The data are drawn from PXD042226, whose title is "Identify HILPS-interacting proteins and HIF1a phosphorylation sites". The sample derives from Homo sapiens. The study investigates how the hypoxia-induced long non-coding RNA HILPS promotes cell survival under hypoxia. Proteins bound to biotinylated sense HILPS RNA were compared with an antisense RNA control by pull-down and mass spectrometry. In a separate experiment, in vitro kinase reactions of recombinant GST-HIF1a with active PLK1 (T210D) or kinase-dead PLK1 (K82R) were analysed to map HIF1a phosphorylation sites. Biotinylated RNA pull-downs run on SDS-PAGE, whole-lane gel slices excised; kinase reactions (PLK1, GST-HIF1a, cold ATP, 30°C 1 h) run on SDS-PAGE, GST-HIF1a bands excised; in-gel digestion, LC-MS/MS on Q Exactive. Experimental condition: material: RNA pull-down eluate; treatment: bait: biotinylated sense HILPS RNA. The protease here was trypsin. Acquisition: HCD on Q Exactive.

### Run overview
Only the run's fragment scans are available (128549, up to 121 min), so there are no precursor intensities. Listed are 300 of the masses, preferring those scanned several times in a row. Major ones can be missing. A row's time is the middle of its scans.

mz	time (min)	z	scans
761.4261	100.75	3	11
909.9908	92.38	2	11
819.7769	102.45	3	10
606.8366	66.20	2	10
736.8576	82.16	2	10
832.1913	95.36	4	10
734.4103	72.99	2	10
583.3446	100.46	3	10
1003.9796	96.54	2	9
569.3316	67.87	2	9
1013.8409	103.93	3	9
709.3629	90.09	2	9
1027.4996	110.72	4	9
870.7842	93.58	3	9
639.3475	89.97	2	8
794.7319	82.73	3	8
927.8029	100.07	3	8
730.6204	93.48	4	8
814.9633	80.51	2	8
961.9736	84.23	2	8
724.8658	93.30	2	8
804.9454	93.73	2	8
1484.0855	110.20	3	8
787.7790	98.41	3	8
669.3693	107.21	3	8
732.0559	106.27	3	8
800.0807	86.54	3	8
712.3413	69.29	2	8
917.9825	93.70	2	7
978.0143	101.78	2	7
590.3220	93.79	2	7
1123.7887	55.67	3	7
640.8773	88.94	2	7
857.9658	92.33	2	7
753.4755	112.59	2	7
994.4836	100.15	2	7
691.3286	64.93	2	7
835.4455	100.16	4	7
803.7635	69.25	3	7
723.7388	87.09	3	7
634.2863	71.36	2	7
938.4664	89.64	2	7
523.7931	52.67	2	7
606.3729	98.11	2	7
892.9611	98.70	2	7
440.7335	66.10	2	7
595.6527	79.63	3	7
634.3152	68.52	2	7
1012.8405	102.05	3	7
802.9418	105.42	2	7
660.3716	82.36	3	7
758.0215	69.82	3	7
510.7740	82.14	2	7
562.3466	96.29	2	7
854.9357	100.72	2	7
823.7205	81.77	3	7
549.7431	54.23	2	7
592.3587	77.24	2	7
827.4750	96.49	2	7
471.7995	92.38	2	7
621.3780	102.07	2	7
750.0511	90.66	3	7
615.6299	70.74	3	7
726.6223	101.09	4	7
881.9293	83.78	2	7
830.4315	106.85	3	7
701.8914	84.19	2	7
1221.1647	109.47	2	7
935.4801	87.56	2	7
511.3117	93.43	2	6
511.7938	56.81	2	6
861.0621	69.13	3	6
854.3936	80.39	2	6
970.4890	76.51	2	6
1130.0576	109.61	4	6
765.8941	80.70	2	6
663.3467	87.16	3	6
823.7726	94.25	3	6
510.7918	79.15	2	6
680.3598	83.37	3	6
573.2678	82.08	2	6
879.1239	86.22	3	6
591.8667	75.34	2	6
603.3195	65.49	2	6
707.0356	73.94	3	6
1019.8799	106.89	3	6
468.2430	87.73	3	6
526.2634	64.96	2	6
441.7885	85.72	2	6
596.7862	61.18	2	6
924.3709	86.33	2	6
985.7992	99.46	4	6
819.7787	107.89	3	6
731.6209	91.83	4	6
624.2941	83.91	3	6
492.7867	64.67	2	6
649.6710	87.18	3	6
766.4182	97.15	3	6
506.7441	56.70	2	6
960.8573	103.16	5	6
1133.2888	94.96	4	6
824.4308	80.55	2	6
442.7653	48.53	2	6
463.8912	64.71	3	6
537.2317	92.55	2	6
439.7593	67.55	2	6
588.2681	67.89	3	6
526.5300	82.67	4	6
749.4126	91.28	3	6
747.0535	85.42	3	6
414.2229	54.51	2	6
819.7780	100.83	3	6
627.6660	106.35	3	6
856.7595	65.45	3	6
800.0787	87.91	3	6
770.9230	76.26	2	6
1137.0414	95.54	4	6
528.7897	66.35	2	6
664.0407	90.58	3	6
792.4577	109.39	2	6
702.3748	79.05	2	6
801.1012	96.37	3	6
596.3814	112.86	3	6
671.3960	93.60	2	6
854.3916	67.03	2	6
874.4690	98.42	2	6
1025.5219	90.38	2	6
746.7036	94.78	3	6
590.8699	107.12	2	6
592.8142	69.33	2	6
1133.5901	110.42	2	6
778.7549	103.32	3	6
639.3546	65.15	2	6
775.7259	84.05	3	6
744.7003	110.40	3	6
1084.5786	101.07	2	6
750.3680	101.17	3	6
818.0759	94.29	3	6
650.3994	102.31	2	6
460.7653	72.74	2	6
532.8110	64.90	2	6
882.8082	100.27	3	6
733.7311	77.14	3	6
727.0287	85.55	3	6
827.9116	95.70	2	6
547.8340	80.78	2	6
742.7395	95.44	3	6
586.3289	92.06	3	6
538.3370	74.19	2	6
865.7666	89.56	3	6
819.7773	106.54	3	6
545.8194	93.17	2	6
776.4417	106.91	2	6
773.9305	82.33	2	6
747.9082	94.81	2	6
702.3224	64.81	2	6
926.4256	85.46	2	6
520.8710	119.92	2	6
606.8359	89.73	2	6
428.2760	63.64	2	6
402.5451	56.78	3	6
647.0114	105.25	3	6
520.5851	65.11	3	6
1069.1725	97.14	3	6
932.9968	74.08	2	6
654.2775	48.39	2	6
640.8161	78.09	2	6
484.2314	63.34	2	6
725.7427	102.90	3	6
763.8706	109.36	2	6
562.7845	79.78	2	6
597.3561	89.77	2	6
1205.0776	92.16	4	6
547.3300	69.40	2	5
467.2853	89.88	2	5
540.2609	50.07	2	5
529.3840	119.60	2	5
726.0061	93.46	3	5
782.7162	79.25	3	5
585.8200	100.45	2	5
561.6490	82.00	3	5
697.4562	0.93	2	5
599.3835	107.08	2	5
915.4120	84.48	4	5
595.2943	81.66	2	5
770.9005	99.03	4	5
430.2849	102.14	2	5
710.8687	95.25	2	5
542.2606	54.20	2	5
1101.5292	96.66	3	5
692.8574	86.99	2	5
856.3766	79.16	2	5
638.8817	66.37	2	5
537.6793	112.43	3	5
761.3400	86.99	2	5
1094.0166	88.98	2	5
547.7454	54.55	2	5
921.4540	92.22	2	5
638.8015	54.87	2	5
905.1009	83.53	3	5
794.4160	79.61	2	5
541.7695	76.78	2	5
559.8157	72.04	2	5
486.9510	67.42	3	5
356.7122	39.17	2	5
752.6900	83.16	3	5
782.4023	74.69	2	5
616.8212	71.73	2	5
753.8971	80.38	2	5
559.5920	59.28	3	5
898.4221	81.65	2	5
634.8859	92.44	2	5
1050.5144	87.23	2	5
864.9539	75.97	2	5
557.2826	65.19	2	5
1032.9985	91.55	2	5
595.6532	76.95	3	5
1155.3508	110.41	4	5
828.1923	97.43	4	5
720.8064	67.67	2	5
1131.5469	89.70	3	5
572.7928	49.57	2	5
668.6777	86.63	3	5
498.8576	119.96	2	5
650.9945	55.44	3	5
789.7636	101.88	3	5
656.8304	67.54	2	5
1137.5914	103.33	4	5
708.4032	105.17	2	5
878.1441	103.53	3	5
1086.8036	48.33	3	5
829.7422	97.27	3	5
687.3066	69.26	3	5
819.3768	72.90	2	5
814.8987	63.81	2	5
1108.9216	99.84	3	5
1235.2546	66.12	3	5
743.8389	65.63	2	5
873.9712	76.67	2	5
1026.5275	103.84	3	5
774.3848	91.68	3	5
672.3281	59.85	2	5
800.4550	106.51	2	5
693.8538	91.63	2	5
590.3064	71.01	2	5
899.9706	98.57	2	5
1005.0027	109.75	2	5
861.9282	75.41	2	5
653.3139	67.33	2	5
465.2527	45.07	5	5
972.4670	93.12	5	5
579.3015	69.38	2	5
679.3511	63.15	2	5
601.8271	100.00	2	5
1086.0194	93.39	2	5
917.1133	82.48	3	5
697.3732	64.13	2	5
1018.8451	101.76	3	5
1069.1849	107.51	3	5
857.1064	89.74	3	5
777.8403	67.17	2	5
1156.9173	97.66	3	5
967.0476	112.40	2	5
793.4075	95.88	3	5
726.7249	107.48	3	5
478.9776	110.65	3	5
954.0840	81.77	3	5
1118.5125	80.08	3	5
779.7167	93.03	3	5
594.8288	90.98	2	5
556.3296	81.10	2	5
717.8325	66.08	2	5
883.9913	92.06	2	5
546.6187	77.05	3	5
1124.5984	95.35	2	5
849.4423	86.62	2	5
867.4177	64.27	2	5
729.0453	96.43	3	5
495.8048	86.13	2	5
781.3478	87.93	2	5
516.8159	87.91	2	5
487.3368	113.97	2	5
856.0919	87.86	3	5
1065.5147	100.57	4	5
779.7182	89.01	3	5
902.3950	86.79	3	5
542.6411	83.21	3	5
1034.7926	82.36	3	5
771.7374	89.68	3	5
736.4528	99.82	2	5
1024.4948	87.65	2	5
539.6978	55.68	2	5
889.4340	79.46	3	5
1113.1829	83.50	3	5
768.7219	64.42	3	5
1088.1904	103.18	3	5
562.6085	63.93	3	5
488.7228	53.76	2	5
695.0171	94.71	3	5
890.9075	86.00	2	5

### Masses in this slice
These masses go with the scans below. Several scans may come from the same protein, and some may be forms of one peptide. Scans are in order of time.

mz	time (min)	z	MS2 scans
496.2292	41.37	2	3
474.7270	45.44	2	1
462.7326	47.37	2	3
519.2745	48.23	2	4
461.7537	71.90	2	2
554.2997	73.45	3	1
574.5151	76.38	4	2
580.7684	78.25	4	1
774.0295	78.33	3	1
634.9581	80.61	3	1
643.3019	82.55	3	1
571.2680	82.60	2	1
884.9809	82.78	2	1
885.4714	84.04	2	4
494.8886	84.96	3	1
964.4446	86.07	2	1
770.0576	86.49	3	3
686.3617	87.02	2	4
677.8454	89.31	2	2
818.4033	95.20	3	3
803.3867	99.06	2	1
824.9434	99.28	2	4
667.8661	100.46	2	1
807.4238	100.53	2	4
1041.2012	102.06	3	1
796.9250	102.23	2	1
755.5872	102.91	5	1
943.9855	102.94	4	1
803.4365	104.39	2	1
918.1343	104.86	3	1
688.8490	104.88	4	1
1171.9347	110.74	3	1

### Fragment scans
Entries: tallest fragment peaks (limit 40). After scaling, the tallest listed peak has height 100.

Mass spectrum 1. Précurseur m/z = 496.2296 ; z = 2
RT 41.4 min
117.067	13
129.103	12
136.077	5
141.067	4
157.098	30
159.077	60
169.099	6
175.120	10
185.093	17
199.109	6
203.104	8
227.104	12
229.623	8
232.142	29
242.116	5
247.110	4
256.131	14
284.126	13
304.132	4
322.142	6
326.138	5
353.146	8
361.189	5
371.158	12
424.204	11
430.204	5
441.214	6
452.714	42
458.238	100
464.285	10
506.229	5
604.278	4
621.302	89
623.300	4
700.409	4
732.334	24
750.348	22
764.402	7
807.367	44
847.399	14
Proposed peptide: [Carbamidomethyl]-SPEYPEGR
Reliability: 0.70
Protein: Acetyl-CoA carboxylase 1 (ACACA, Q13085), if the peptide is right
Matched peaks:
117.067	a1
136.077	immonium Y
175.120	y1
199.109	internal PE-CO
227.104	internal PE
229.623	y4 2+
232.142	y2
242.116	b2
284.126	internal PEG
353.146	b3-H2O
361.189	y3
371.158	b3
424.204	y7 2+
441.214	y4-NH3
458.238	y4
604.278	y5-NH3
621.302	y5
732.334	y6-H2O
750.348	y6
847.399	y7

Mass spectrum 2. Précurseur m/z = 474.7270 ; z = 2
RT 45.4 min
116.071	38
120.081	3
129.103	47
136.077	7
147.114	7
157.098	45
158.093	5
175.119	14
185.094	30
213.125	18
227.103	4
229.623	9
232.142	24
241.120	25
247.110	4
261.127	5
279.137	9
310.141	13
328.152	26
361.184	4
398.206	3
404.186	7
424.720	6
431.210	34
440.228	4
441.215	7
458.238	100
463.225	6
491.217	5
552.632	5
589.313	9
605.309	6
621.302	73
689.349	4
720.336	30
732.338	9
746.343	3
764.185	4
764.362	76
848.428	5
Proposed peptide: SPE[Methyl]YPEGR
Reliability: 0.90
Protein: Acetyl-CoA carboxylase 1 (ACACA, Q13085)
Matched peaks:
136.077	immonium Y
157.098	a2
158.093	y1-NH3
175.119	y1
185.094	b2
213.125	internal PE[Methyl]-CO
227.103	internal PE
229.623	y4 2+
232.142	y2
241.120	internal PE[Methyl]
261.127	internal YP
310.141	b3-H2O
328.152	b3
361.184	y3
404.186	internal PE[Methyl]Y
431.210	y7 2+
440.228	y4-H2O
441.215	y4-NH3
458.238	y4
463.225	a4
491.217	b4
621.302	y5
746.343	y6-H2O
764.362	y6

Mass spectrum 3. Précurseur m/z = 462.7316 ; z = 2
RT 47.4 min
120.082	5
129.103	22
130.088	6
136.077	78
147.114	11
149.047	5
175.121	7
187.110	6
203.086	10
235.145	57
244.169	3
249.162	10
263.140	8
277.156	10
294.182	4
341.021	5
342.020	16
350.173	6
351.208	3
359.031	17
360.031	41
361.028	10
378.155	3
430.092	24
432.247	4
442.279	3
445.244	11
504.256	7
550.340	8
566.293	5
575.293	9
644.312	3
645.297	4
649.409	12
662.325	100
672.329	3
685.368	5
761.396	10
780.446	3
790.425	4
Proposed peptide: YVSANSGAR
Reliability: 0.99
Protein: Acetyl-CoA carboxylase 1 (ACACA, Q13085)
Matched peaks:
136.077	immonium Y
175.121	y1
187.110	internal VS
235.145	a2
263.140	b2
350.173	b3
504.256	y5
575.293	y6
644.312	y7-H2O
645.297	y7-NH3
662.325	y7
761.396	y8

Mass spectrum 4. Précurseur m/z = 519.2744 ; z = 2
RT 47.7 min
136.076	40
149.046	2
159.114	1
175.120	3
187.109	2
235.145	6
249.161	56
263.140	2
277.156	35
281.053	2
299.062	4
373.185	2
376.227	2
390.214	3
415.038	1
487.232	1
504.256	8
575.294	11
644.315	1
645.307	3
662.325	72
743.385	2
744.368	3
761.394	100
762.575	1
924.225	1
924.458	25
Relative to scan 3, this peptide measures about 113.09 Da heavier. The peaks in common include that scan's y1, y5, y6, y7 and y8. Shifted by that mass: scan 3's b2 to 376.227 (b3 here).
Proposed peptide: IYVSANSGAR
Reliability: 0.99
Protein: Acetyl-CoA carboxylase 1 (ACACA, Q13085)
Matched peaks:
136.076	immonium Y
159.114	internal VS-CO
175.120	y1
187.109	internal VS
235.145	internal YV-CO
249.161	a2
263.140	internal YV
277.156	b2
373.185	y4-NH3
376.227	b3
390.214	y4
487.232	y5-NH3
504.256	y5
575.294	y6
644.315	y7-H2O
662.325	y7
743.385	y8-H2O
744.368	y8-NH3
761.394	y8
924.458	y9

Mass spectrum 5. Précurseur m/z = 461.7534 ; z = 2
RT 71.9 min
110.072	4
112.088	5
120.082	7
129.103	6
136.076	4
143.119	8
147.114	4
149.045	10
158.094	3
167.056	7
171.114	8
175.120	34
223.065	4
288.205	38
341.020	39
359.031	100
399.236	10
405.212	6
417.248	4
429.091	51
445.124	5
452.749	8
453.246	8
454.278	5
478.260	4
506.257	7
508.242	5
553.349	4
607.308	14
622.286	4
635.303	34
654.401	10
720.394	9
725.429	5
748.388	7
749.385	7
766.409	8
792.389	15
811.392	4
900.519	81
Proposed peptide: FARMELR
Reliability: 0.50
Not ruled out: IGLAEEIR and a sodium ion in place of a proton (+21.982 Da), position not fixed by the fragments [0.10]
Matched peaks for the leading candidate:
112.088	immonium R-NH3
120.082	immonium F
158.094	y1-NH3
175.120	y1
288.205	y2
399.236	y3-H2O
417.248	y3
452.749	precursor-H2O 2+
478.260	a4
506.257	b4
607.308	a5
635.303	b5
720.394	a6
748.388	b6

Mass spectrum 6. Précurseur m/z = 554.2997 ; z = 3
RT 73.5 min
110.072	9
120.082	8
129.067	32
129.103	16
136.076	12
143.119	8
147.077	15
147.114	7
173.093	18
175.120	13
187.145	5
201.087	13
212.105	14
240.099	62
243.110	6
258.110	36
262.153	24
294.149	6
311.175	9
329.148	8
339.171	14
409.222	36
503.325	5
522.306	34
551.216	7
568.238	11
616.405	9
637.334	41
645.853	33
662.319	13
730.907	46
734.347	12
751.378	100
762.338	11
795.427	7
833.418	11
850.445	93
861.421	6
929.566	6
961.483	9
Proposed peptide: AEGIPRIYVSANSGAR
Reliability: 0.90
Protein: Acetyl-CoA carboxylase 1 (ACACA, Q13085)
Matched peaks:
136.076	immonium Y
173.093	a2
175.120	y1
201.087	b2
240.099	b3-H2O
258.110	b3
637.334	y12-NH3 2+
645.853	y12 2+
662.319	y7
730.907	y14 2+
795.427	y15 2+
Probably mixed in: EQVNDLFSR [z=2] - y2 262.153, y3 409.222, y4 522.306, y6 751.378, y7 850.445

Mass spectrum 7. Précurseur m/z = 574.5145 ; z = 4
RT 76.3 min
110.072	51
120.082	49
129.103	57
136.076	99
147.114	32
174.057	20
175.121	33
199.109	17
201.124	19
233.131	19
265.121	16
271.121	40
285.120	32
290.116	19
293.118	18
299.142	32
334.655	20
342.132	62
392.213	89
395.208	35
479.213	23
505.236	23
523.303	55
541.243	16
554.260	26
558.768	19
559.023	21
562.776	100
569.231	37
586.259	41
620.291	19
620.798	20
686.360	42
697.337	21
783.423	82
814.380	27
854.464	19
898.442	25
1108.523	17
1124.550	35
Proposed peptide: HM[Oxidation]FHVAW[Dioxidation]VDPEDPYKGYR
Reliability: 0.80
Protein: Acetyl-CoA carboxylase 1 (ACACA, Q13085), if the peptide is right
Matched peaks:
110.072	immonium H
120.082	immonium F
136.076	immonium Y
175.121	y1
285.120	b4 2+
290.116	internal AW[Dioxidation]
334.655	b5 2+
342.132	internal DPE
392.213	y6 2+
395.208	y3
479.213	b7 2+
505.236	b4-CH4SO
523.303	y4
554.260	y9-NH3 2+
562.776	y9 2+
569.231	b4
586.259	b9 2+
620.291	y10 2+
620.798	y10 2+ iso1
783.423	y6
814.380	y13 2+
898.442	y7
1124.550	y9

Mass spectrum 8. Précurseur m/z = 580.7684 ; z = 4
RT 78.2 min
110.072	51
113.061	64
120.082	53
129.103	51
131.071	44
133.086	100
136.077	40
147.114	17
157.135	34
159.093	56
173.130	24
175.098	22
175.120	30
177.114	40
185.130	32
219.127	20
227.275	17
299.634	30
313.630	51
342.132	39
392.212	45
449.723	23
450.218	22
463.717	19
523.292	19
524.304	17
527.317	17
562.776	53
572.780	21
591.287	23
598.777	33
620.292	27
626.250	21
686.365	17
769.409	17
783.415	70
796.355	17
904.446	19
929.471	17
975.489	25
Proposed peptide: H[Carbamidomethyl]M[Oxidation]FHVAWVDPEDPYKGYR
Reliability: 0.15
Not ruled out: HM[Oxidation]FH[Carbamidomethyl]VAWVDPEDPYKGYR [0.15]; [Carbamidomethyl]-HM[Oxidation]FHVAWVDPEDPYKGYR [0.10]
Protein: Acetyl-CoA carboxylase 1 (ACACA, Q13085), if the peptide is right
Matched peaks for the leading candidate:
110.072	immonium H
120.082	immonium F
136.077	immonium Y
159.093	immonium W
175.120	y1
313.630	b4 2+
342.132	internal DPE
392.212	y6 2+
449.723	y7 2+
523.292	y4
562.776	y9 2+
598.777	b9 2+
620.292	y10 2+
626.250	b4
686.365	y5
783.415	y6
796.355	b6

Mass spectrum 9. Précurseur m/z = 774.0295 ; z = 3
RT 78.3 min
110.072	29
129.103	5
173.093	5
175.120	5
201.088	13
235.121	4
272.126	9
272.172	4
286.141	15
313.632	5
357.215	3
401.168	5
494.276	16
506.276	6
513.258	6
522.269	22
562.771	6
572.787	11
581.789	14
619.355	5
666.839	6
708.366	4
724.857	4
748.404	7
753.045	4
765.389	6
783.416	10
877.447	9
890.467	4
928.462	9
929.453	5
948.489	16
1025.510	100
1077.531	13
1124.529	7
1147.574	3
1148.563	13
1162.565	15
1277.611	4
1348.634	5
Proposed peptide: [Carbamidomethyl]-HM[Oxidation]FHVAWVDPEDPYKGYR
Reliability: 0.20
Not ruled out: H[Carbamidomethyl]M[Oxidation]FHVAWVDPEDPYKGYR [0.10]; HM[Oxidation]FH[Carbamidomethyl]VAWVDPEDPYKGYR [0.10]
Protein: Acetyl-CoA carboxylase 1 (ACACA, Q13085), if the peptide is right
Matched peaks for the leading candidate:
110.072	immonium H
175.120	y1
313.632	b4 2+
506.276	y4-NH3
562.771	y9 2+
783.416	y6
1124.529	y9

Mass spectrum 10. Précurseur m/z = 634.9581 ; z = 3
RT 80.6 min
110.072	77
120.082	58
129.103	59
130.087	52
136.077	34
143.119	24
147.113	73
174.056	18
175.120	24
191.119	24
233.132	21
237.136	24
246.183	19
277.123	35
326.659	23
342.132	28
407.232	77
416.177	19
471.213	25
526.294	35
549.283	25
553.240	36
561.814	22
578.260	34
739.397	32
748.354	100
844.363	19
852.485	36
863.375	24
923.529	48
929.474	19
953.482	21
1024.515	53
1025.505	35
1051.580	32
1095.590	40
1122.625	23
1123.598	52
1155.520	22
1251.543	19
Proposed peptide: HMFHVAW[Dioxidation]VDPEDPYK
Reliability: 0.90
Protein: Acetyl-CoA carboxylase 1 (ACACA, Q13085)
Matched peaks:
110.072	immonium H
120.082	immonium F
129.103	y1-H2O
130.087	y1-NH3
136.077	immonium Y
147.113	y1
237.136	internal HV
277.123	b4 2+
326.659	b5 2+
342.132	internal DPE
407.232	y3
416.177	b3
471.213	b7 2+
553.240	b4
578.260	b9 2+
748.354	y6
863.375	y7
1155.520	b9
1251.543	y10

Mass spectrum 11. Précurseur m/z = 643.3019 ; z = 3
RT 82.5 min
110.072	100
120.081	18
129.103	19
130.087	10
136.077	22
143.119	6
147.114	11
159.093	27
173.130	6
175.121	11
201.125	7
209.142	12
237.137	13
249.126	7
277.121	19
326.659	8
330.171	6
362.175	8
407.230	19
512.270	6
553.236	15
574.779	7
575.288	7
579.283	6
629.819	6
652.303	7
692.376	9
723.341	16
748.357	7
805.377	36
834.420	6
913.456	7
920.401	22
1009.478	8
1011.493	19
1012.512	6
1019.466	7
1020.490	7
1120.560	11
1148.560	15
Relative to scan 10, the neutral mass is about 25.03 Da heavier. Recurring here: scan 10's b4, b4 2+, b5 2+, y1 and y3.
Proposed peptide: HMFHVAWVDPED[Carbamidomethyl]PYK
Reliability: 0.65
Not ruled out: HMFHVAWVDPE[Carbamidomethyl]DPYK [0.10]
Protein: Acetyl-CoA carboxylase 1 (ACACA, Q13085), if the peptide is right
Matched peaks for the leading candidate:
110.072	immonium H
120.081	immonium F
129.103	y1-H2O
130.087	y1-NH3
136.077	immonium Y
147.114	y1
159.093	immonium W
209.142	internal HV-CO
237.137	internal HV
277.121	b4 2+
326.659	b5 2+
362.175	b6 2+
407.230	y3
553.236	b4
579.283	y4
652.303	b5
723.341	b6
748.357	y12-NH3 2+
805.377	y6
920.401	y7
1019.466	y8

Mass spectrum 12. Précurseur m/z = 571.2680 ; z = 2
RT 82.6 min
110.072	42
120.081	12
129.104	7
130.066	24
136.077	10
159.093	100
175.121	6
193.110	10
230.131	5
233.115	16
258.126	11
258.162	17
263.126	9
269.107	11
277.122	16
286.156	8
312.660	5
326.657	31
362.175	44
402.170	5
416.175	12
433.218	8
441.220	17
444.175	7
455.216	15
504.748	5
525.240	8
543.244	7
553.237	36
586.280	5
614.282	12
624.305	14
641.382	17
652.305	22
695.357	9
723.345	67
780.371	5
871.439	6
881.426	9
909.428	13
Compared with scan 10, the neutral mass is about 761.33 Da lighter. Shared peaks include scan 10's b3, b4, b4 2+ and b5 2+.
Proposed peptide: HMFHVAWVD
Reliability: 0.99
Protein: Acetyl-CoA carboxylase 1 (ACACA, Q13085) (or a close relative)
Matched peaks:
110.072	immonium H
120.081	immonium F
159.093	immonium W
230.131	internal AW-CO
233.115	y2
258.126	internal AW
258.162	internal WV-CO
269.107	b2
277.122	b4 2+
286.156	internal WV
326.657	b5 2+
362.175	b6 2+
416.175	b3
455.216	b7 2+
504.748	b8 2+
525.240	a4
553.237	b4
652.305	b5
723.345	b6
881.426	a7
909.428	b7

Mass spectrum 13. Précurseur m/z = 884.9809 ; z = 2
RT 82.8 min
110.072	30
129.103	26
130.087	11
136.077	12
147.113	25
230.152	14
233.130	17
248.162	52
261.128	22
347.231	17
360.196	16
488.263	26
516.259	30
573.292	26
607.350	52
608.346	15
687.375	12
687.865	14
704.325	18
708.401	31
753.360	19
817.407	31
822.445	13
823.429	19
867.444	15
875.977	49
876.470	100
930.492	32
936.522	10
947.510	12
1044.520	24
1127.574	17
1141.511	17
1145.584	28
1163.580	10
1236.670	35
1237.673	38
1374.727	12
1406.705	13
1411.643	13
Proposed peptide: QGPLHGMLINTPYVTK
Reliability: 0.99
Protein: Acetyl-CoA carboxylase 1 (ACACA, Q13085)
Matched peaks:
110.072	immonium H
129.103	y1-H2O
130.087	y1-NH3
136.077	immonium Y
147.113	y1
230.152	y2-H2O
248.162	y2
347.231	y3
360.196	internal PYV
516.259	b5-NH3
573.292	b11-NH3 2+
607.350	y5
687.375	y12 2+
704.325	b7-NH3
708.401	y6
817.407	b8-NH3
822.445	y7
875.977	precursor-H2O 2+
876.470	precursor-NH3 2+
930.492	b9-NH3
947.510	b9
1044.520	b10-NH3
1145.584	b11-NH3
1236.670	y11
1237.673	y11 iso1

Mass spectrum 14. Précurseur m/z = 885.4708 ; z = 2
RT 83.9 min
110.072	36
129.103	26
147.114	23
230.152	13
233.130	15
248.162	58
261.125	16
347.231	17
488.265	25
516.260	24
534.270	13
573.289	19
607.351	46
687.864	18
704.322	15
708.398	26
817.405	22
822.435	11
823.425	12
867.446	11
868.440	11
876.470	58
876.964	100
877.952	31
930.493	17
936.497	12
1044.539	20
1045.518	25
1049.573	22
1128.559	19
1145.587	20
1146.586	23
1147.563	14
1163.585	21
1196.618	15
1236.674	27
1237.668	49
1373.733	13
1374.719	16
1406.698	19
Relative to scan 13, the neutral mass is about 0.98 Da heavier. Recurring here: that scan's y1, y2, y3, y5 and y6. Moved by the same mass, divided by the ion's charge: that scan's y7 to 823.425, y11 to 1237.668, y12 2+ to 687.864.
Proposed peptide: QGPLHGMLIN[Deamidated]TPYVTK
Reliability: 0.85
Not ruled out: Q[Deamidated]GPLHGMLINTPYVTK [0.10]
Protein: Acetyl-CoA carboxylase 1 (ACACA, Q13085)
Matched peaks for the leading candidate:
110.072	immonium H
129.103	y1-H2O
147.114	y1
230.152	y2-H2O
233.130	internal PY-CO
248.162	y2
261.125	internal PY
347.231	y3
516.260	b5-NH3
573.289	b11-H2O 2+
607.351	y5
687.864	y12 2+
704.322	b7-NH3
708.398	y6
817.405	b8-NH3
823.425	y7
876.470	precursor-H2O 2+
876.964	precursor-NH3 2+
930.493	b9-NH3
1044.539	b10-H2O
1045.518	b10-NH3
1145.587	b11-H2O
1146.586	b11-H2O iso1
1163.585	b11
1237.668	y11
1374.719	y12
1406.698	b13-NH3

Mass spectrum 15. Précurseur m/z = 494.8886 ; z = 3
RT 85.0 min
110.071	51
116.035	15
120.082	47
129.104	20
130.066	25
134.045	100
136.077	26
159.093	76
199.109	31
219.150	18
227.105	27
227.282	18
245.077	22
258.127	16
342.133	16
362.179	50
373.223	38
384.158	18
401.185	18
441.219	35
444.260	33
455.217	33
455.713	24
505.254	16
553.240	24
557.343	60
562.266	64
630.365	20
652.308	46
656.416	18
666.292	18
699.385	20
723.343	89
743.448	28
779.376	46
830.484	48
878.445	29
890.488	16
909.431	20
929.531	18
Compared with scan 12, the neutral mass is about 341.12 Da heavier. Recurring here: that scan's b4, b5, b6, b6 2+, b7 and b7 2+.
Proposed peptide: HMFHVAWVDPED
Reliability: 0.99
Protein: Acetyl-CoA carboxylase 1 (ACACA, Q13085) (or a close relative)
Matched peaks:
110.071	immonium H
116.035	y1-H2O
120.082	immonium F
134.045	y1
159.093	immonium W
199.109	internal PE-CO
227.105	internal PE
245.077	y2-H2O
258.127	internal AW
342.133	y3-H2O
362.179	b6 2+
401.185	internal WVD
455.217	b7 2+
553.240	b4
562.266	b9 2+
652.308	b5
723.343	b6
909.431	b7

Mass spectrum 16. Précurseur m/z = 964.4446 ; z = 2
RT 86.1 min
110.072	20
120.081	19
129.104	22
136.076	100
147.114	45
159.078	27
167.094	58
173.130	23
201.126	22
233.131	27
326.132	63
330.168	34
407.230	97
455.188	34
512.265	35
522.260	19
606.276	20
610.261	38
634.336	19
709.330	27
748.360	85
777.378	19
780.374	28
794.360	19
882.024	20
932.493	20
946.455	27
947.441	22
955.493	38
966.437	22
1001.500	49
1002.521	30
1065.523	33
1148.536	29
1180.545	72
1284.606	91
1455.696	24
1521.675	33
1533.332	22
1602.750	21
Proposed peptide: H[Carbamidomethyl]MFHVAWVDPEDPYK
Reliability: 0.50
Not ruled out: HM[Carbamidomethyl]FHVAWVDPEDPYK [0.15]; [Carbamidomethyl]-HMFHVAWVDPEDPYK [0.10]
Protein: Acetyl-CoA carboxylase 1 (ACACA, Q13085), if the peptide is right
Matched peaks for the leading candidate:
110.072	immonium H
120.081	immonium F
129.104	y1-H2O
136.076	immonium Y
147.114	y1
167.094	a1
326.132	b2
407.230	y3
455.188	b3-H2O
522.260	y4
610.261	b4
709.330	b5
748.360	y6
780.374	b6
966.437	b7
1065.523	b8
1148.536	y9
1180.545	b9
1455.696	y12
1521.675	b12

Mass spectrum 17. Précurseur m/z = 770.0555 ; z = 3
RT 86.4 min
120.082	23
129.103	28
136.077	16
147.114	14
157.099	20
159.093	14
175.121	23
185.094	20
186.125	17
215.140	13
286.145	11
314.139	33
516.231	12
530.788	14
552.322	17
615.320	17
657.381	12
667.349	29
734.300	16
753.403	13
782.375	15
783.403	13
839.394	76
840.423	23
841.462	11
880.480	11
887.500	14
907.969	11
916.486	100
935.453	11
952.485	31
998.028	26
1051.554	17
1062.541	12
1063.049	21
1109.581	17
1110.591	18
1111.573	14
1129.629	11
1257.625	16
Proposed peptide: SPEYPEGRDIIVIGN[Deamidated]DITYR
Reliability: 0.99
Protein: Acetyl-CoA carboxylase 1 (ACACA, Q13085)
Matched peaks:
136.077	immonium Y
157.099	a2
175.121	y1
185.094	b2
215.140	internal IT
286.145	a3
314.139	b3
516.231	b9 2+
552.322	y4
667.349	y5
782.375	y6
839.394	y7
916.486	y16 2+
935.453	y8-NH3
952.485	y8
998.028	y17 2+
1051.554	y9
1062.541	y18 2+
1063.049	y18 2+ iso1
1257.625	b11

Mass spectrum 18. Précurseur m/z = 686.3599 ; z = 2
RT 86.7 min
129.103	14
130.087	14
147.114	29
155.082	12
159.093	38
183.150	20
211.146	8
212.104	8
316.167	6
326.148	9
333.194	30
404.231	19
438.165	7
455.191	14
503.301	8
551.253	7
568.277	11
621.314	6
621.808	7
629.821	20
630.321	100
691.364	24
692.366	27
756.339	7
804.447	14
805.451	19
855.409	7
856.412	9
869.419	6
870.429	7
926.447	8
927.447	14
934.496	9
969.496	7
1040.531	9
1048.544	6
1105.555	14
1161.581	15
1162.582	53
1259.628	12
Proposed peptide: LPGGNEIGMVAWK
Reliability: 0.99
Protein: Acetyl-CoA carboxylase 1 (ACACA, Q13085)
Matched peaks:
129.103	y1-H2O
130.087	y1-NH3
147.114	y1
155.082	internal PG
159.093	immonium W
183.150	a2
211.146	b2
212.104	internal PGG
316.167	y2-NH3
326.148	internal PGGN
333.194	y2
404.231	y3
455.191	internal PGGNE
503.301	y4
551.253	b6-NH3
568.277	b6
629.821	y12 2+
691.364	y6
804.447	y7
869.419	b9
1161.581	y11

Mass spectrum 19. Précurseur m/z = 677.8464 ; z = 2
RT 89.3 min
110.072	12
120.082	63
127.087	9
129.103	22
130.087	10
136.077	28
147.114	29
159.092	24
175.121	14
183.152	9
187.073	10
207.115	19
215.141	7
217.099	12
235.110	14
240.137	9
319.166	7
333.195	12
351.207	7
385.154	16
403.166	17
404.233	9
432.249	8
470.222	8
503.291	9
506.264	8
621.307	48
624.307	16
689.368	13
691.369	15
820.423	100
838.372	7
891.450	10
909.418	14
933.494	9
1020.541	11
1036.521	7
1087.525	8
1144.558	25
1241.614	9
Compared with scan 18, this peptide measures about 17.03 Da lighter. Shared peaks include scan 18's y1, y2, y3 and y6. Moved by the same mass, divided by the ion's charge: scan 18's y11 to 1144.558, y12 2+ to 621.307.
Proposed peptide: LPGGN[Ammonia-loss]EIGMVAWK
Reliability: 0.70
Protein: Acetyl-CoA carboxylase 1 (ACACA, Q13085), if the peptide is right
Matched peaks:
129.103	y1-H2O
130.087	y1-NH3
147.114	y1
159.092	immonium W
183.152	a2
333.195	y2
404.233	y3
621.307	y12 2+
691.369	y6
933.494	y8
1087.525	y10
1144.558	y11
1241.614	y12

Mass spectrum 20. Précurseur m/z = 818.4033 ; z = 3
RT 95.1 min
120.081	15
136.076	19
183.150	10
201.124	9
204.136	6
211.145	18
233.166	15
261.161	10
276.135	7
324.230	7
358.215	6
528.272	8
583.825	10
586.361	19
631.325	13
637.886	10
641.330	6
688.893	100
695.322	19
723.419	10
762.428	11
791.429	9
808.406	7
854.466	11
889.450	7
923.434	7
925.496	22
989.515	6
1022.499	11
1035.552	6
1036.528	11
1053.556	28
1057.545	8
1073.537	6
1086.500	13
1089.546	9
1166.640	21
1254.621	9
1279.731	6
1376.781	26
Proposed peptide: RFQ[Deamidated]AQSLGTTYIYDIPEM[Oxidation]FR
Reliability: 0.30
Not ruled out: RFQAQ[Deamidated]SLGTTYIYDIPEM[Oxidation]FR [0.30]
Protein: Acetyl-CoA carboxylase 1 (ACACA, Q13085), if the peptide is right
Matched peaks for the leading candidate:
120.081	immonium F
136.076	immonium Y
631.325	y5-CH4SO
695.322	y5
808.406	y6
889.450	b8
923.434	y7
1022.499	y8-CH4SO
1073.537	b10-H2O
1086.500	y8
1254.621	b11

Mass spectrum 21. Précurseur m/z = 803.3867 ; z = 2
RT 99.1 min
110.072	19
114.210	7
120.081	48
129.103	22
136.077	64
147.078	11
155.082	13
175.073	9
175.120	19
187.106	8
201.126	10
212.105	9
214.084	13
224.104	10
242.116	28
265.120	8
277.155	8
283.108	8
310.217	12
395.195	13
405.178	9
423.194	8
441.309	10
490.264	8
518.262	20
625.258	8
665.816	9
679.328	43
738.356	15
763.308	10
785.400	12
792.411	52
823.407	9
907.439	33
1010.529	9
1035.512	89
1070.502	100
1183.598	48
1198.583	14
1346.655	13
Proposed peptide: GTTYIYDIPEMFR
Reliability: 0.99
Protein: Acetyl-CoA carboxylase 1 (ACACA, Q13085)
Matched peaks:
120.081	immonium F
136.077	immonium Y
175.120	y1
242.116	b3-H2O
265.120	internal TY
277.155	internal YI
395.195	a4
405.178	b4-H2O
423.194	b4
518.262	b5-H2O
679.328	y5
792.411	y6
907.439	y7
1070.502	y8
1183.598	y9
1346.655	y10

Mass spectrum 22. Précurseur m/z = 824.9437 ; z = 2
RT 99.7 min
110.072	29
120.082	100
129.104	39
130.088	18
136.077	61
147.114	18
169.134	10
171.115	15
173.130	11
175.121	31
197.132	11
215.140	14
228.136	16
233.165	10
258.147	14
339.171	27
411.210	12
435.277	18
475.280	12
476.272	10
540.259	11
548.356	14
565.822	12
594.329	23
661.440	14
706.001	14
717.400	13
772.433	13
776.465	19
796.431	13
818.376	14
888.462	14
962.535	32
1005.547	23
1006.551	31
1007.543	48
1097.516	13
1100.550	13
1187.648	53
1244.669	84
Proposed peptide: IGSFGPQE[Carbamidomethyl]DLLFLR
Reliability: 0.75
Protein: Acetyl-CoA carboxylase 1 (ACACA, Q13085), if the peptide is right
Matched peaks:
120.082	immonium F
171.115	b2
175.121	y1
258.147	b3
435.277	y3
548.356	y4
594.329	y9 2+
661.440	y5
776.465	y6
962.535	y7
1187.648	y9
1244.669	y10

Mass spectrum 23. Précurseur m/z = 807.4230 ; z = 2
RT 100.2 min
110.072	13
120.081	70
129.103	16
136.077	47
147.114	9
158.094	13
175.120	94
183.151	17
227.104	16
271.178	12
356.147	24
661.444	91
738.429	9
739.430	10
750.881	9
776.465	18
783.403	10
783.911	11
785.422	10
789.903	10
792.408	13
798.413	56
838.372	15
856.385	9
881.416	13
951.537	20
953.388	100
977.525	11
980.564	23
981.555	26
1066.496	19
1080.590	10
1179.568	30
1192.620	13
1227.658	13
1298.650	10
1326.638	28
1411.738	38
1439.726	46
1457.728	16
Proposed peptide: IGSFGPQEDLLFLR, carrying a sodium ion in place of a proton (+21.982 Da) at an undetermined site
Reliability: 0.90
Protein: Acetyl-CoA carboxylase 1 (ACACA, Q13085)
Matched peaks:
120.081	immonium F
158.094	y1-NH3
175.120	y1
271.178	y2-NH3
661.444	y5
750.881	y13 2+
776.465	y6
798.413	precursor-H2O 2+
838.372	b8
953.388	b9
1066.496	b10
1179.568	b11
1298.650	a12
1326.638	b12
1411.738	a13
1439.726	b13

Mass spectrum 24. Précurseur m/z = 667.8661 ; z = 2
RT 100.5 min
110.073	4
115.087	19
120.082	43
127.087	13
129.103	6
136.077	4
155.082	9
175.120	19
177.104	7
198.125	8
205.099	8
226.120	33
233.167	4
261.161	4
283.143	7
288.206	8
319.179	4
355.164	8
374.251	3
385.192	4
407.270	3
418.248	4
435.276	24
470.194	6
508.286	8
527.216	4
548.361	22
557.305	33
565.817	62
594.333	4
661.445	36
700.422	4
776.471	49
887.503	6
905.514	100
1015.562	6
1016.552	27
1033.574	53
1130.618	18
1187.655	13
Compared with scan 23, this peptide measures about 279.11 Da lighter. Shared peaks include scan 23's y1, y5 and y6.
Proposed peptide: FGPQEDLLFLR
Reliability: 0.99
Protein: Acetyl-CoA carboxylase 1 (ACACA, Q13085)
Matched peaks:
120.082	immonium F
127.087	internal GP-CO
155.082	internal GP
175.120	y1
177.104	a2
198.125	internal PQ-CO
205.099	b2
226.120	internal PQ
233.167	internal LF-CO
261.161	internal LF
283.143	internal GPQ
288.206	y2
355.164	internal PQE
418.248	y3-NH3
435.276	y3
470.194	internal PQED
508.286	y8-H2O 2+
548.361	y4
557.305	y9-NH3 2+
565.817	y9 2+
594.333	y10 2+
661.445	y5
776.471	y6
887.503	y7-H2O
905.514	y7
1015.562	y8-H2O
1016.552	y8-NH3
1033.574	y8
1130.618	y9
1187.655	y10

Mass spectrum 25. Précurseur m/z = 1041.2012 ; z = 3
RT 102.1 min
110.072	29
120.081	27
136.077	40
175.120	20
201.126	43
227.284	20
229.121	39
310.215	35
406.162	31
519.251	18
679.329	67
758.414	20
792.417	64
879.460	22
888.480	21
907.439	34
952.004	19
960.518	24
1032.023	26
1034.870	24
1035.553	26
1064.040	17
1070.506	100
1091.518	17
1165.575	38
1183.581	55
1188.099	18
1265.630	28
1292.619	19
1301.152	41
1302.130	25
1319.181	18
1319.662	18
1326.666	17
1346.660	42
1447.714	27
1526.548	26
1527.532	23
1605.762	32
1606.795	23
Proposed peptide: DLLQSKRFQAQ[Deamidated]SLGTTYIYDIPEMFR
Reliability: 0.40
Not ruled out: DLLQSKRFQ[Deamidated]AQSLGTTYIYDIPEMFR [0.35]; DLLQSKRFQAQSLGTTYIYDIPEMFR via the M+1 peak [0.05]
Protein: Acetyl-CoA carboxylase 1 (ACACA, Q13085), if the peptide is right
Matched peaks for the leading candidate:
120.081	immonium F
136.077	immonium Y
175.120	y1
201.126	a2
229.121	b2
679.329	y5
792.417	y6
879.460	b16-H2O 2+
888.480	b16 2+
907.439	y7
1070.506	y8
1165.575	b20 2+
1183.581	y9
1326.666	y22 2+
1346.660	y10
1447.714	y11
1605.762	y13

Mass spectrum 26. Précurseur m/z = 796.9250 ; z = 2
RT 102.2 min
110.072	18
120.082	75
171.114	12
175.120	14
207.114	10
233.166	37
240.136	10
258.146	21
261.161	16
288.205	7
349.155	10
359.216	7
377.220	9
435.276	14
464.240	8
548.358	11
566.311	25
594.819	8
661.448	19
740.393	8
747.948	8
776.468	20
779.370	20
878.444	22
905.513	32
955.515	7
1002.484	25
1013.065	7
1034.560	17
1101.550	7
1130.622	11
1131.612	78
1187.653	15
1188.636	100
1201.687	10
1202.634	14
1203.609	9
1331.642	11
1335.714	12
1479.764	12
Compared with scan 23, this peptide measures about 21.00 Da lighter. The peaks in common include that scan's y1, y5 and y6. Shifted by that mass, divided by the ion's charge: that scan's y13 2+ to 740.393.
Proposed peptide: IGSFGPQ[Deamidated]EDLLFLR
Reliability: 0.99
Protein: Acetyl-CoA carboxylase 1 (ACACA, Q13085)
Matched peaks:
120.082	immonium F
171.114	b2
175.120	y1
233.166	internal LF-CO
240.136	b3-H2O
258.146	b3
261.161	internal LF
288.205	y2
349.155	internal GSFG
435.276	y3
548.358	y4
566.311	y9 2+
594.819	y10 2+
661.448	y5
740.393	y13 2+
776.468	y6
905.513	y7
1034.560	y8
1131.612	y9
1188.636	y10
1335.714	y11
1479.764	y13

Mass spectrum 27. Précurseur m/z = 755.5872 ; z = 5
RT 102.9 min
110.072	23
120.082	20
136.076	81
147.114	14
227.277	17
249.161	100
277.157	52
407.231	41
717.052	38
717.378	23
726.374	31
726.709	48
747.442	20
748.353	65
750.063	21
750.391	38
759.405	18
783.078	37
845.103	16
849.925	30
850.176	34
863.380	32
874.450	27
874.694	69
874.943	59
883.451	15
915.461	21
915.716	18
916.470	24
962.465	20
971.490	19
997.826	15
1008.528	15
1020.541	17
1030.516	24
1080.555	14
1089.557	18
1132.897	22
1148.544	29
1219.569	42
Proposed peptide: IYVSANSGARIGLAEEIRHMFHVAWVDPEDPYK via the M+3 peak
Reliability: 0.85
Protein: Acetyl-CoA carboxylase 1 (ACACA, Q13085)
Matched peaks:
110.072	immonium H
120.082	immonium F
136.076	immonium Y
147.114	y1
249.161	a2
277.157	b2
407.231	y3
748.353	y6
863.380	y7
962.465	y8
1008.528	b27 3+
1148.544	y9
1219.569	y10

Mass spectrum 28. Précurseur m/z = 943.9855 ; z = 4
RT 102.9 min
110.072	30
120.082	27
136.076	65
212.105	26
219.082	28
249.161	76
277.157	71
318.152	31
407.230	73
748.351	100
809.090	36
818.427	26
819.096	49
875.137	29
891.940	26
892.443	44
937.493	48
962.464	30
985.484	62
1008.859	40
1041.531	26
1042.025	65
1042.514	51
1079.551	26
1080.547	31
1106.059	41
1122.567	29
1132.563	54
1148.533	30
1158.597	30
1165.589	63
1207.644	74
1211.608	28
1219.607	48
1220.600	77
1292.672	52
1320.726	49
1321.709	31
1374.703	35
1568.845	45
Proposed peptide: IYVSANSGARIGLAEEIRHMFHVAWVDPEDPYK via the M+2 peak
Reliability: 0.85
Protein: Acetyl-CoA carboxylase 1 (ACACA, Q13085)
Matched peaks:
110.072	immonium H
120.082	immonium F
136.076	immonium Y
249.161	a2
277.157	b2
407.230	y3
748.351	y6
818.427	b22 3+
875.137	b24 3+
962.464	y8
1132.563	y30 3+
1148.533	y9
1158.597	b21 2+
1165.589	y31 3+

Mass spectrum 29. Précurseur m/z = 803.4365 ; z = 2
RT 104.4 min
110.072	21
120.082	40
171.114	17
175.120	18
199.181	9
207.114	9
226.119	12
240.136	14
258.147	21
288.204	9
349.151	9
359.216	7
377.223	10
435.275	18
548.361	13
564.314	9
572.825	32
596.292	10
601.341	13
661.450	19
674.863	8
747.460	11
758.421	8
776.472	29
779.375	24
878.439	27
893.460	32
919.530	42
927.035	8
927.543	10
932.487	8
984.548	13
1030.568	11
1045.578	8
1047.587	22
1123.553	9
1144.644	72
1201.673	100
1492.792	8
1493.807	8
Relative to scan 23, the neutral mass is about 7.97 Da lighter. Shared peaks include scan 23's y1, y5 and y6.
Proposed peptide: IGSFGPQE[Methyl]DLLFLR
Reliability: 0.90
Protein: Acetyl-CoA carboxylase 1 (ACACA, Q13085)
Matched peaks:
120.082	immonium F
171.114	b2
175.120	y1
226.119	internal PQ
240.136	b3-H2O
258.147	b3
288.204	y2
349.151	internal GSFG
435.275	y3
548.361	y4
564.314	y9-NH3 2+
572.825	y9 2+
601.341	y10 2+
661.450	y5
776.472	y6
919.530	y7
1030.568	y8-NH3
1047.587	y8
1144.644	y9
1201.673	y10
1492.792	y13
1493.807	y13 iso1

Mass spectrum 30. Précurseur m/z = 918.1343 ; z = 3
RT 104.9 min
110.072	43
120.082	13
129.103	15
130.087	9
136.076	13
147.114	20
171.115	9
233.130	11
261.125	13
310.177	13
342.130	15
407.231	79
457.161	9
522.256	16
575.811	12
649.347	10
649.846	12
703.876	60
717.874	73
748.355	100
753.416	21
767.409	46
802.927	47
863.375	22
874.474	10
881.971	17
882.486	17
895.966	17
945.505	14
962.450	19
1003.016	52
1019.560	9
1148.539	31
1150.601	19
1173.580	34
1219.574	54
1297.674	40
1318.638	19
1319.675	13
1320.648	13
Relative to scan 10, this peptide measures about 849.53 Da heavier. Shared peaks include that scan's y1, y3, y6 and y7. Shifted by that mass, divided by the ion's charge: scan 10's b7 2+ to 895.966 (b15 2+ here), b9 2+ to 1003.016 (b17 2+ here).
Proposed peptide: IGLAEEIRHMFHVAWVDPEDPYK
Reliability: 0.90
Protein: Acetyl-CoA carboxylase 1 (ACACA, Q13085)
Matched peaks:
110.072	immonium H
120.082	immonium F
129.103	y1-H2O
130.087	y1-NH3
136.076	immonium Y
147.114	y1
171.115	b2
233.130	internal PY-CO
261.125	internal PY
310.177	y2
342.130	internal DPE
407.231	y3
457.161	internal DPED
522.256	y4
575.811	b10 2+
649.347	b11 2+
649.846	b11 2+ iso1
717.874	b12 2+
748.355	y6
767.409	b13 2+
802.927	b14 2+
863.375	y7
895.966	b15 2+
945.505	b16 2+
962.450	y8
1003.016	b17 2+
1019.560	b9
1148.539	y9
1150.601	b10
1173.580	b20 2+
1219.574	y10
1297.674	b11
1318.638	y11

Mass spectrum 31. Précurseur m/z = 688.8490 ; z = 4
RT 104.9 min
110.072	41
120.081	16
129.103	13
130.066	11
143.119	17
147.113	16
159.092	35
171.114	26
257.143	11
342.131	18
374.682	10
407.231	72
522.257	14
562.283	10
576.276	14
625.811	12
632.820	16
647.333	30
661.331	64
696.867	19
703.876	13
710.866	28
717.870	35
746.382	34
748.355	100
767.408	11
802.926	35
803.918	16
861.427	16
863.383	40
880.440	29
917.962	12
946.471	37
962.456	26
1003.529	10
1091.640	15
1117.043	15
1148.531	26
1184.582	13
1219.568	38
Same neutral mass as scan 30, at another charge and at about the same time. Recurring here: that scan's y1, y3, y4, y6, y7, y8, y9 and y10.
Proposed peptide: IGLAEEIRHMFHVAWVDPEDPYK
Reliability: 0.99
Protein: Acetyl-CoA carboxylase 1 (ACACA, Q13085)
Matched peaks:
110.072	immonium H
120.081	immonium F
129.103	y1-H2O
143.119	a2
147.113	y1
159.092	immonium W
171.114	b2
342.131	internal DPE
374.682	y6 2+
407.231	y3
522.257	y4
717.870	b12 2+
748.355	y6
767.408	b13 2+
802.926	b14 2+
861.427	y21 3+
863.383	y7
880.440	y22 3+
962.456	y8
1148.531	y9
1219.568	y10

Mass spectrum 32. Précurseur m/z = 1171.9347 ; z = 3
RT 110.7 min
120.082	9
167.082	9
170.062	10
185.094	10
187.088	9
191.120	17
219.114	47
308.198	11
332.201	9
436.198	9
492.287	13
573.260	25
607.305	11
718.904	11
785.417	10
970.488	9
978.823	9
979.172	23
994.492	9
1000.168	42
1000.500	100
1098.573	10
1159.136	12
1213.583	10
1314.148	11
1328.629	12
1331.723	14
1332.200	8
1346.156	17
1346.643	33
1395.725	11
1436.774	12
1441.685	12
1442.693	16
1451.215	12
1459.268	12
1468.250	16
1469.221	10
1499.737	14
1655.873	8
Proposed peptide: AFLPSPPLPSDMLTYTELVLDDQGQLVHM[Oxidation]NR
Reliability: 0.90
Protein: Acetyl-CoA carboxylase 1 (ACACA, Q13085)
Matched peaks:
120.082	immonium F
191.120	a2
219.114	b2
308.198	internal PPL
332.201	b3
436.198	y3
492.287	internal PSPPL
573.260	y4
607.305	y10 2+
785.417	y6
970.488	y8
1098.573	y9
1213.583	y10
1314.148	y23-CH4SO 2+
1328.629	y11
1346.156	y23 2+
1441.685	y12
1442.693	y25-NH3 2+
1451.215	y25 2+
1499.737	y26 2+

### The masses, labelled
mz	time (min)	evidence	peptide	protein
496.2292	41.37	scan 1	[Carbamidomethyl]-SPEYPEGR (uncertain)	ACACA, if the peptide is right
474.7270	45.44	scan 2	SPE[Methyl]YPEGR	ACACA
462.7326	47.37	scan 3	YVSANSGAR	ACACA
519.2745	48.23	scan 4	IYVSANSGAR	ACACA
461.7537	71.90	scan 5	FARMELR (only a guess)	-
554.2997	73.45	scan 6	AEGIPRIYVSANSGAR	ACACA
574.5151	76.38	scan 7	HM[Oxidation]FHVAW[Dioxidation]VDPEDPYKGYR (uncertain)	ACACA, if the peptide is right
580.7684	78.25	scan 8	H[Carbamidomethyl]M[Oxidation]FHVAWVDPEDPYKGYR (only a guess)	ACACA, if the peptide is right
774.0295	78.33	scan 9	[Carbamidomethyl]-HM[Oxidation]FHVAWVDPEDPYKGYR (only a guess)	ACACA, if the peptide is right
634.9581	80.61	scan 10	HMFHVAW[Dioxidation]VDPEDPYK	ACACA
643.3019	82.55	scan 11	HMFHVAWVDPED[Carbamidomethyl]PYK (uncertain)	ACACA, if the peptide is right
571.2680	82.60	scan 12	HMFHVAWVD	ACACA (or a close relative)
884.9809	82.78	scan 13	QGPLHGMLINTPYVTK	ACACA
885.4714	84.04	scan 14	QGPLHGMLIN[Deamidated]TPYVTK (site uncertain)	ACACA
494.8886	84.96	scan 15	HMFHVAWVDPED	ACACA (or a close relative)
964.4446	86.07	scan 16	H[Carbamidomethyl]MFHVAWVDPEDPYK (only a guess)	ACACA, if the peptide is right
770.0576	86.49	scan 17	SPEYPEGRDIIVIGN[Deamidated]DITYR	ACACA
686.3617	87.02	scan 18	LPGGNEIGMVAWK	ACACA
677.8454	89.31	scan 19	LPGGN[Ammonia-loss]EIGMVAWK (uncertain)	ACACA, if the peptide is right
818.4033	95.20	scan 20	RFQ[Deamidated]AQSLGTTYIYDIPEM[Oxidation]FR (only a guess)	ACACA, if the peptide is right
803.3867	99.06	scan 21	GTTYIYDIPEMFR	ACACA
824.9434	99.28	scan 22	IGSFGPQE[Carbamidomethyl]DLLFLR (uncertain)	ACACA, if the peptide is right
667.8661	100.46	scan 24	FGPQEDLLFLR	ACACA
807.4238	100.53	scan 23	IGSFGPQEDLLFLR with a sodium ion in place of a proton (+21.982 Da) (unlocalised)	ACACA
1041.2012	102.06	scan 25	DLLQSKRFQAQ[Deamidated]SLGTTYIYDIPEMFR (only a guess)	ACACA, if the peptide is right
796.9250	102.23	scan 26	IGSFGPQ[Deamidated]EDLLFLR	ACACA
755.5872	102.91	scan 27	IYVSANSGARIGLAEEIRHMFHVAWVDPEDPYK via the M+3 peak	ACACA
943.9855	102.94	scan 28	IYVSANSGARIGLAEEIRHMFHVAWVDPEDPYK via the M+2 peak	ACACA
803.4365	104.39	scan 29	IGSFGPQE[Methyl]DLLFLR	ACACA
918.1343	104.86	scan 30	IGLAEEIRHMFHVAWVDPEDPYK	ACACA
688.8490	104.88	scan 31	IGLAEEIRHMFHVAWVDPEDPYK	ACACA
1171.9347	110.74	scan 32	AFLPSPPLPSDMLTYTELVLDDQGQLVHM[Oxidation]NR	ACACA

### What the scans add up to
- Scans 2, 3, 4, 6, 10, 12, 13, 14, 15, 17, 18, 21, 23, 24, 26, 27, 28, 29, 30, 31 and 32: 16 peptides of Acetyl-CoA carboxylase 1 (ACACA, Q13085). These scans cover residues 1565-1580, 1594-1606, 1620-1663, 1668-1701 and 1708-1746 of its 2346 residues. 2 of the peptides could also come from a close relative. Scans 1, 7, 8, 9, 11, 16, 19, 20, 22 and 25 may belong here too.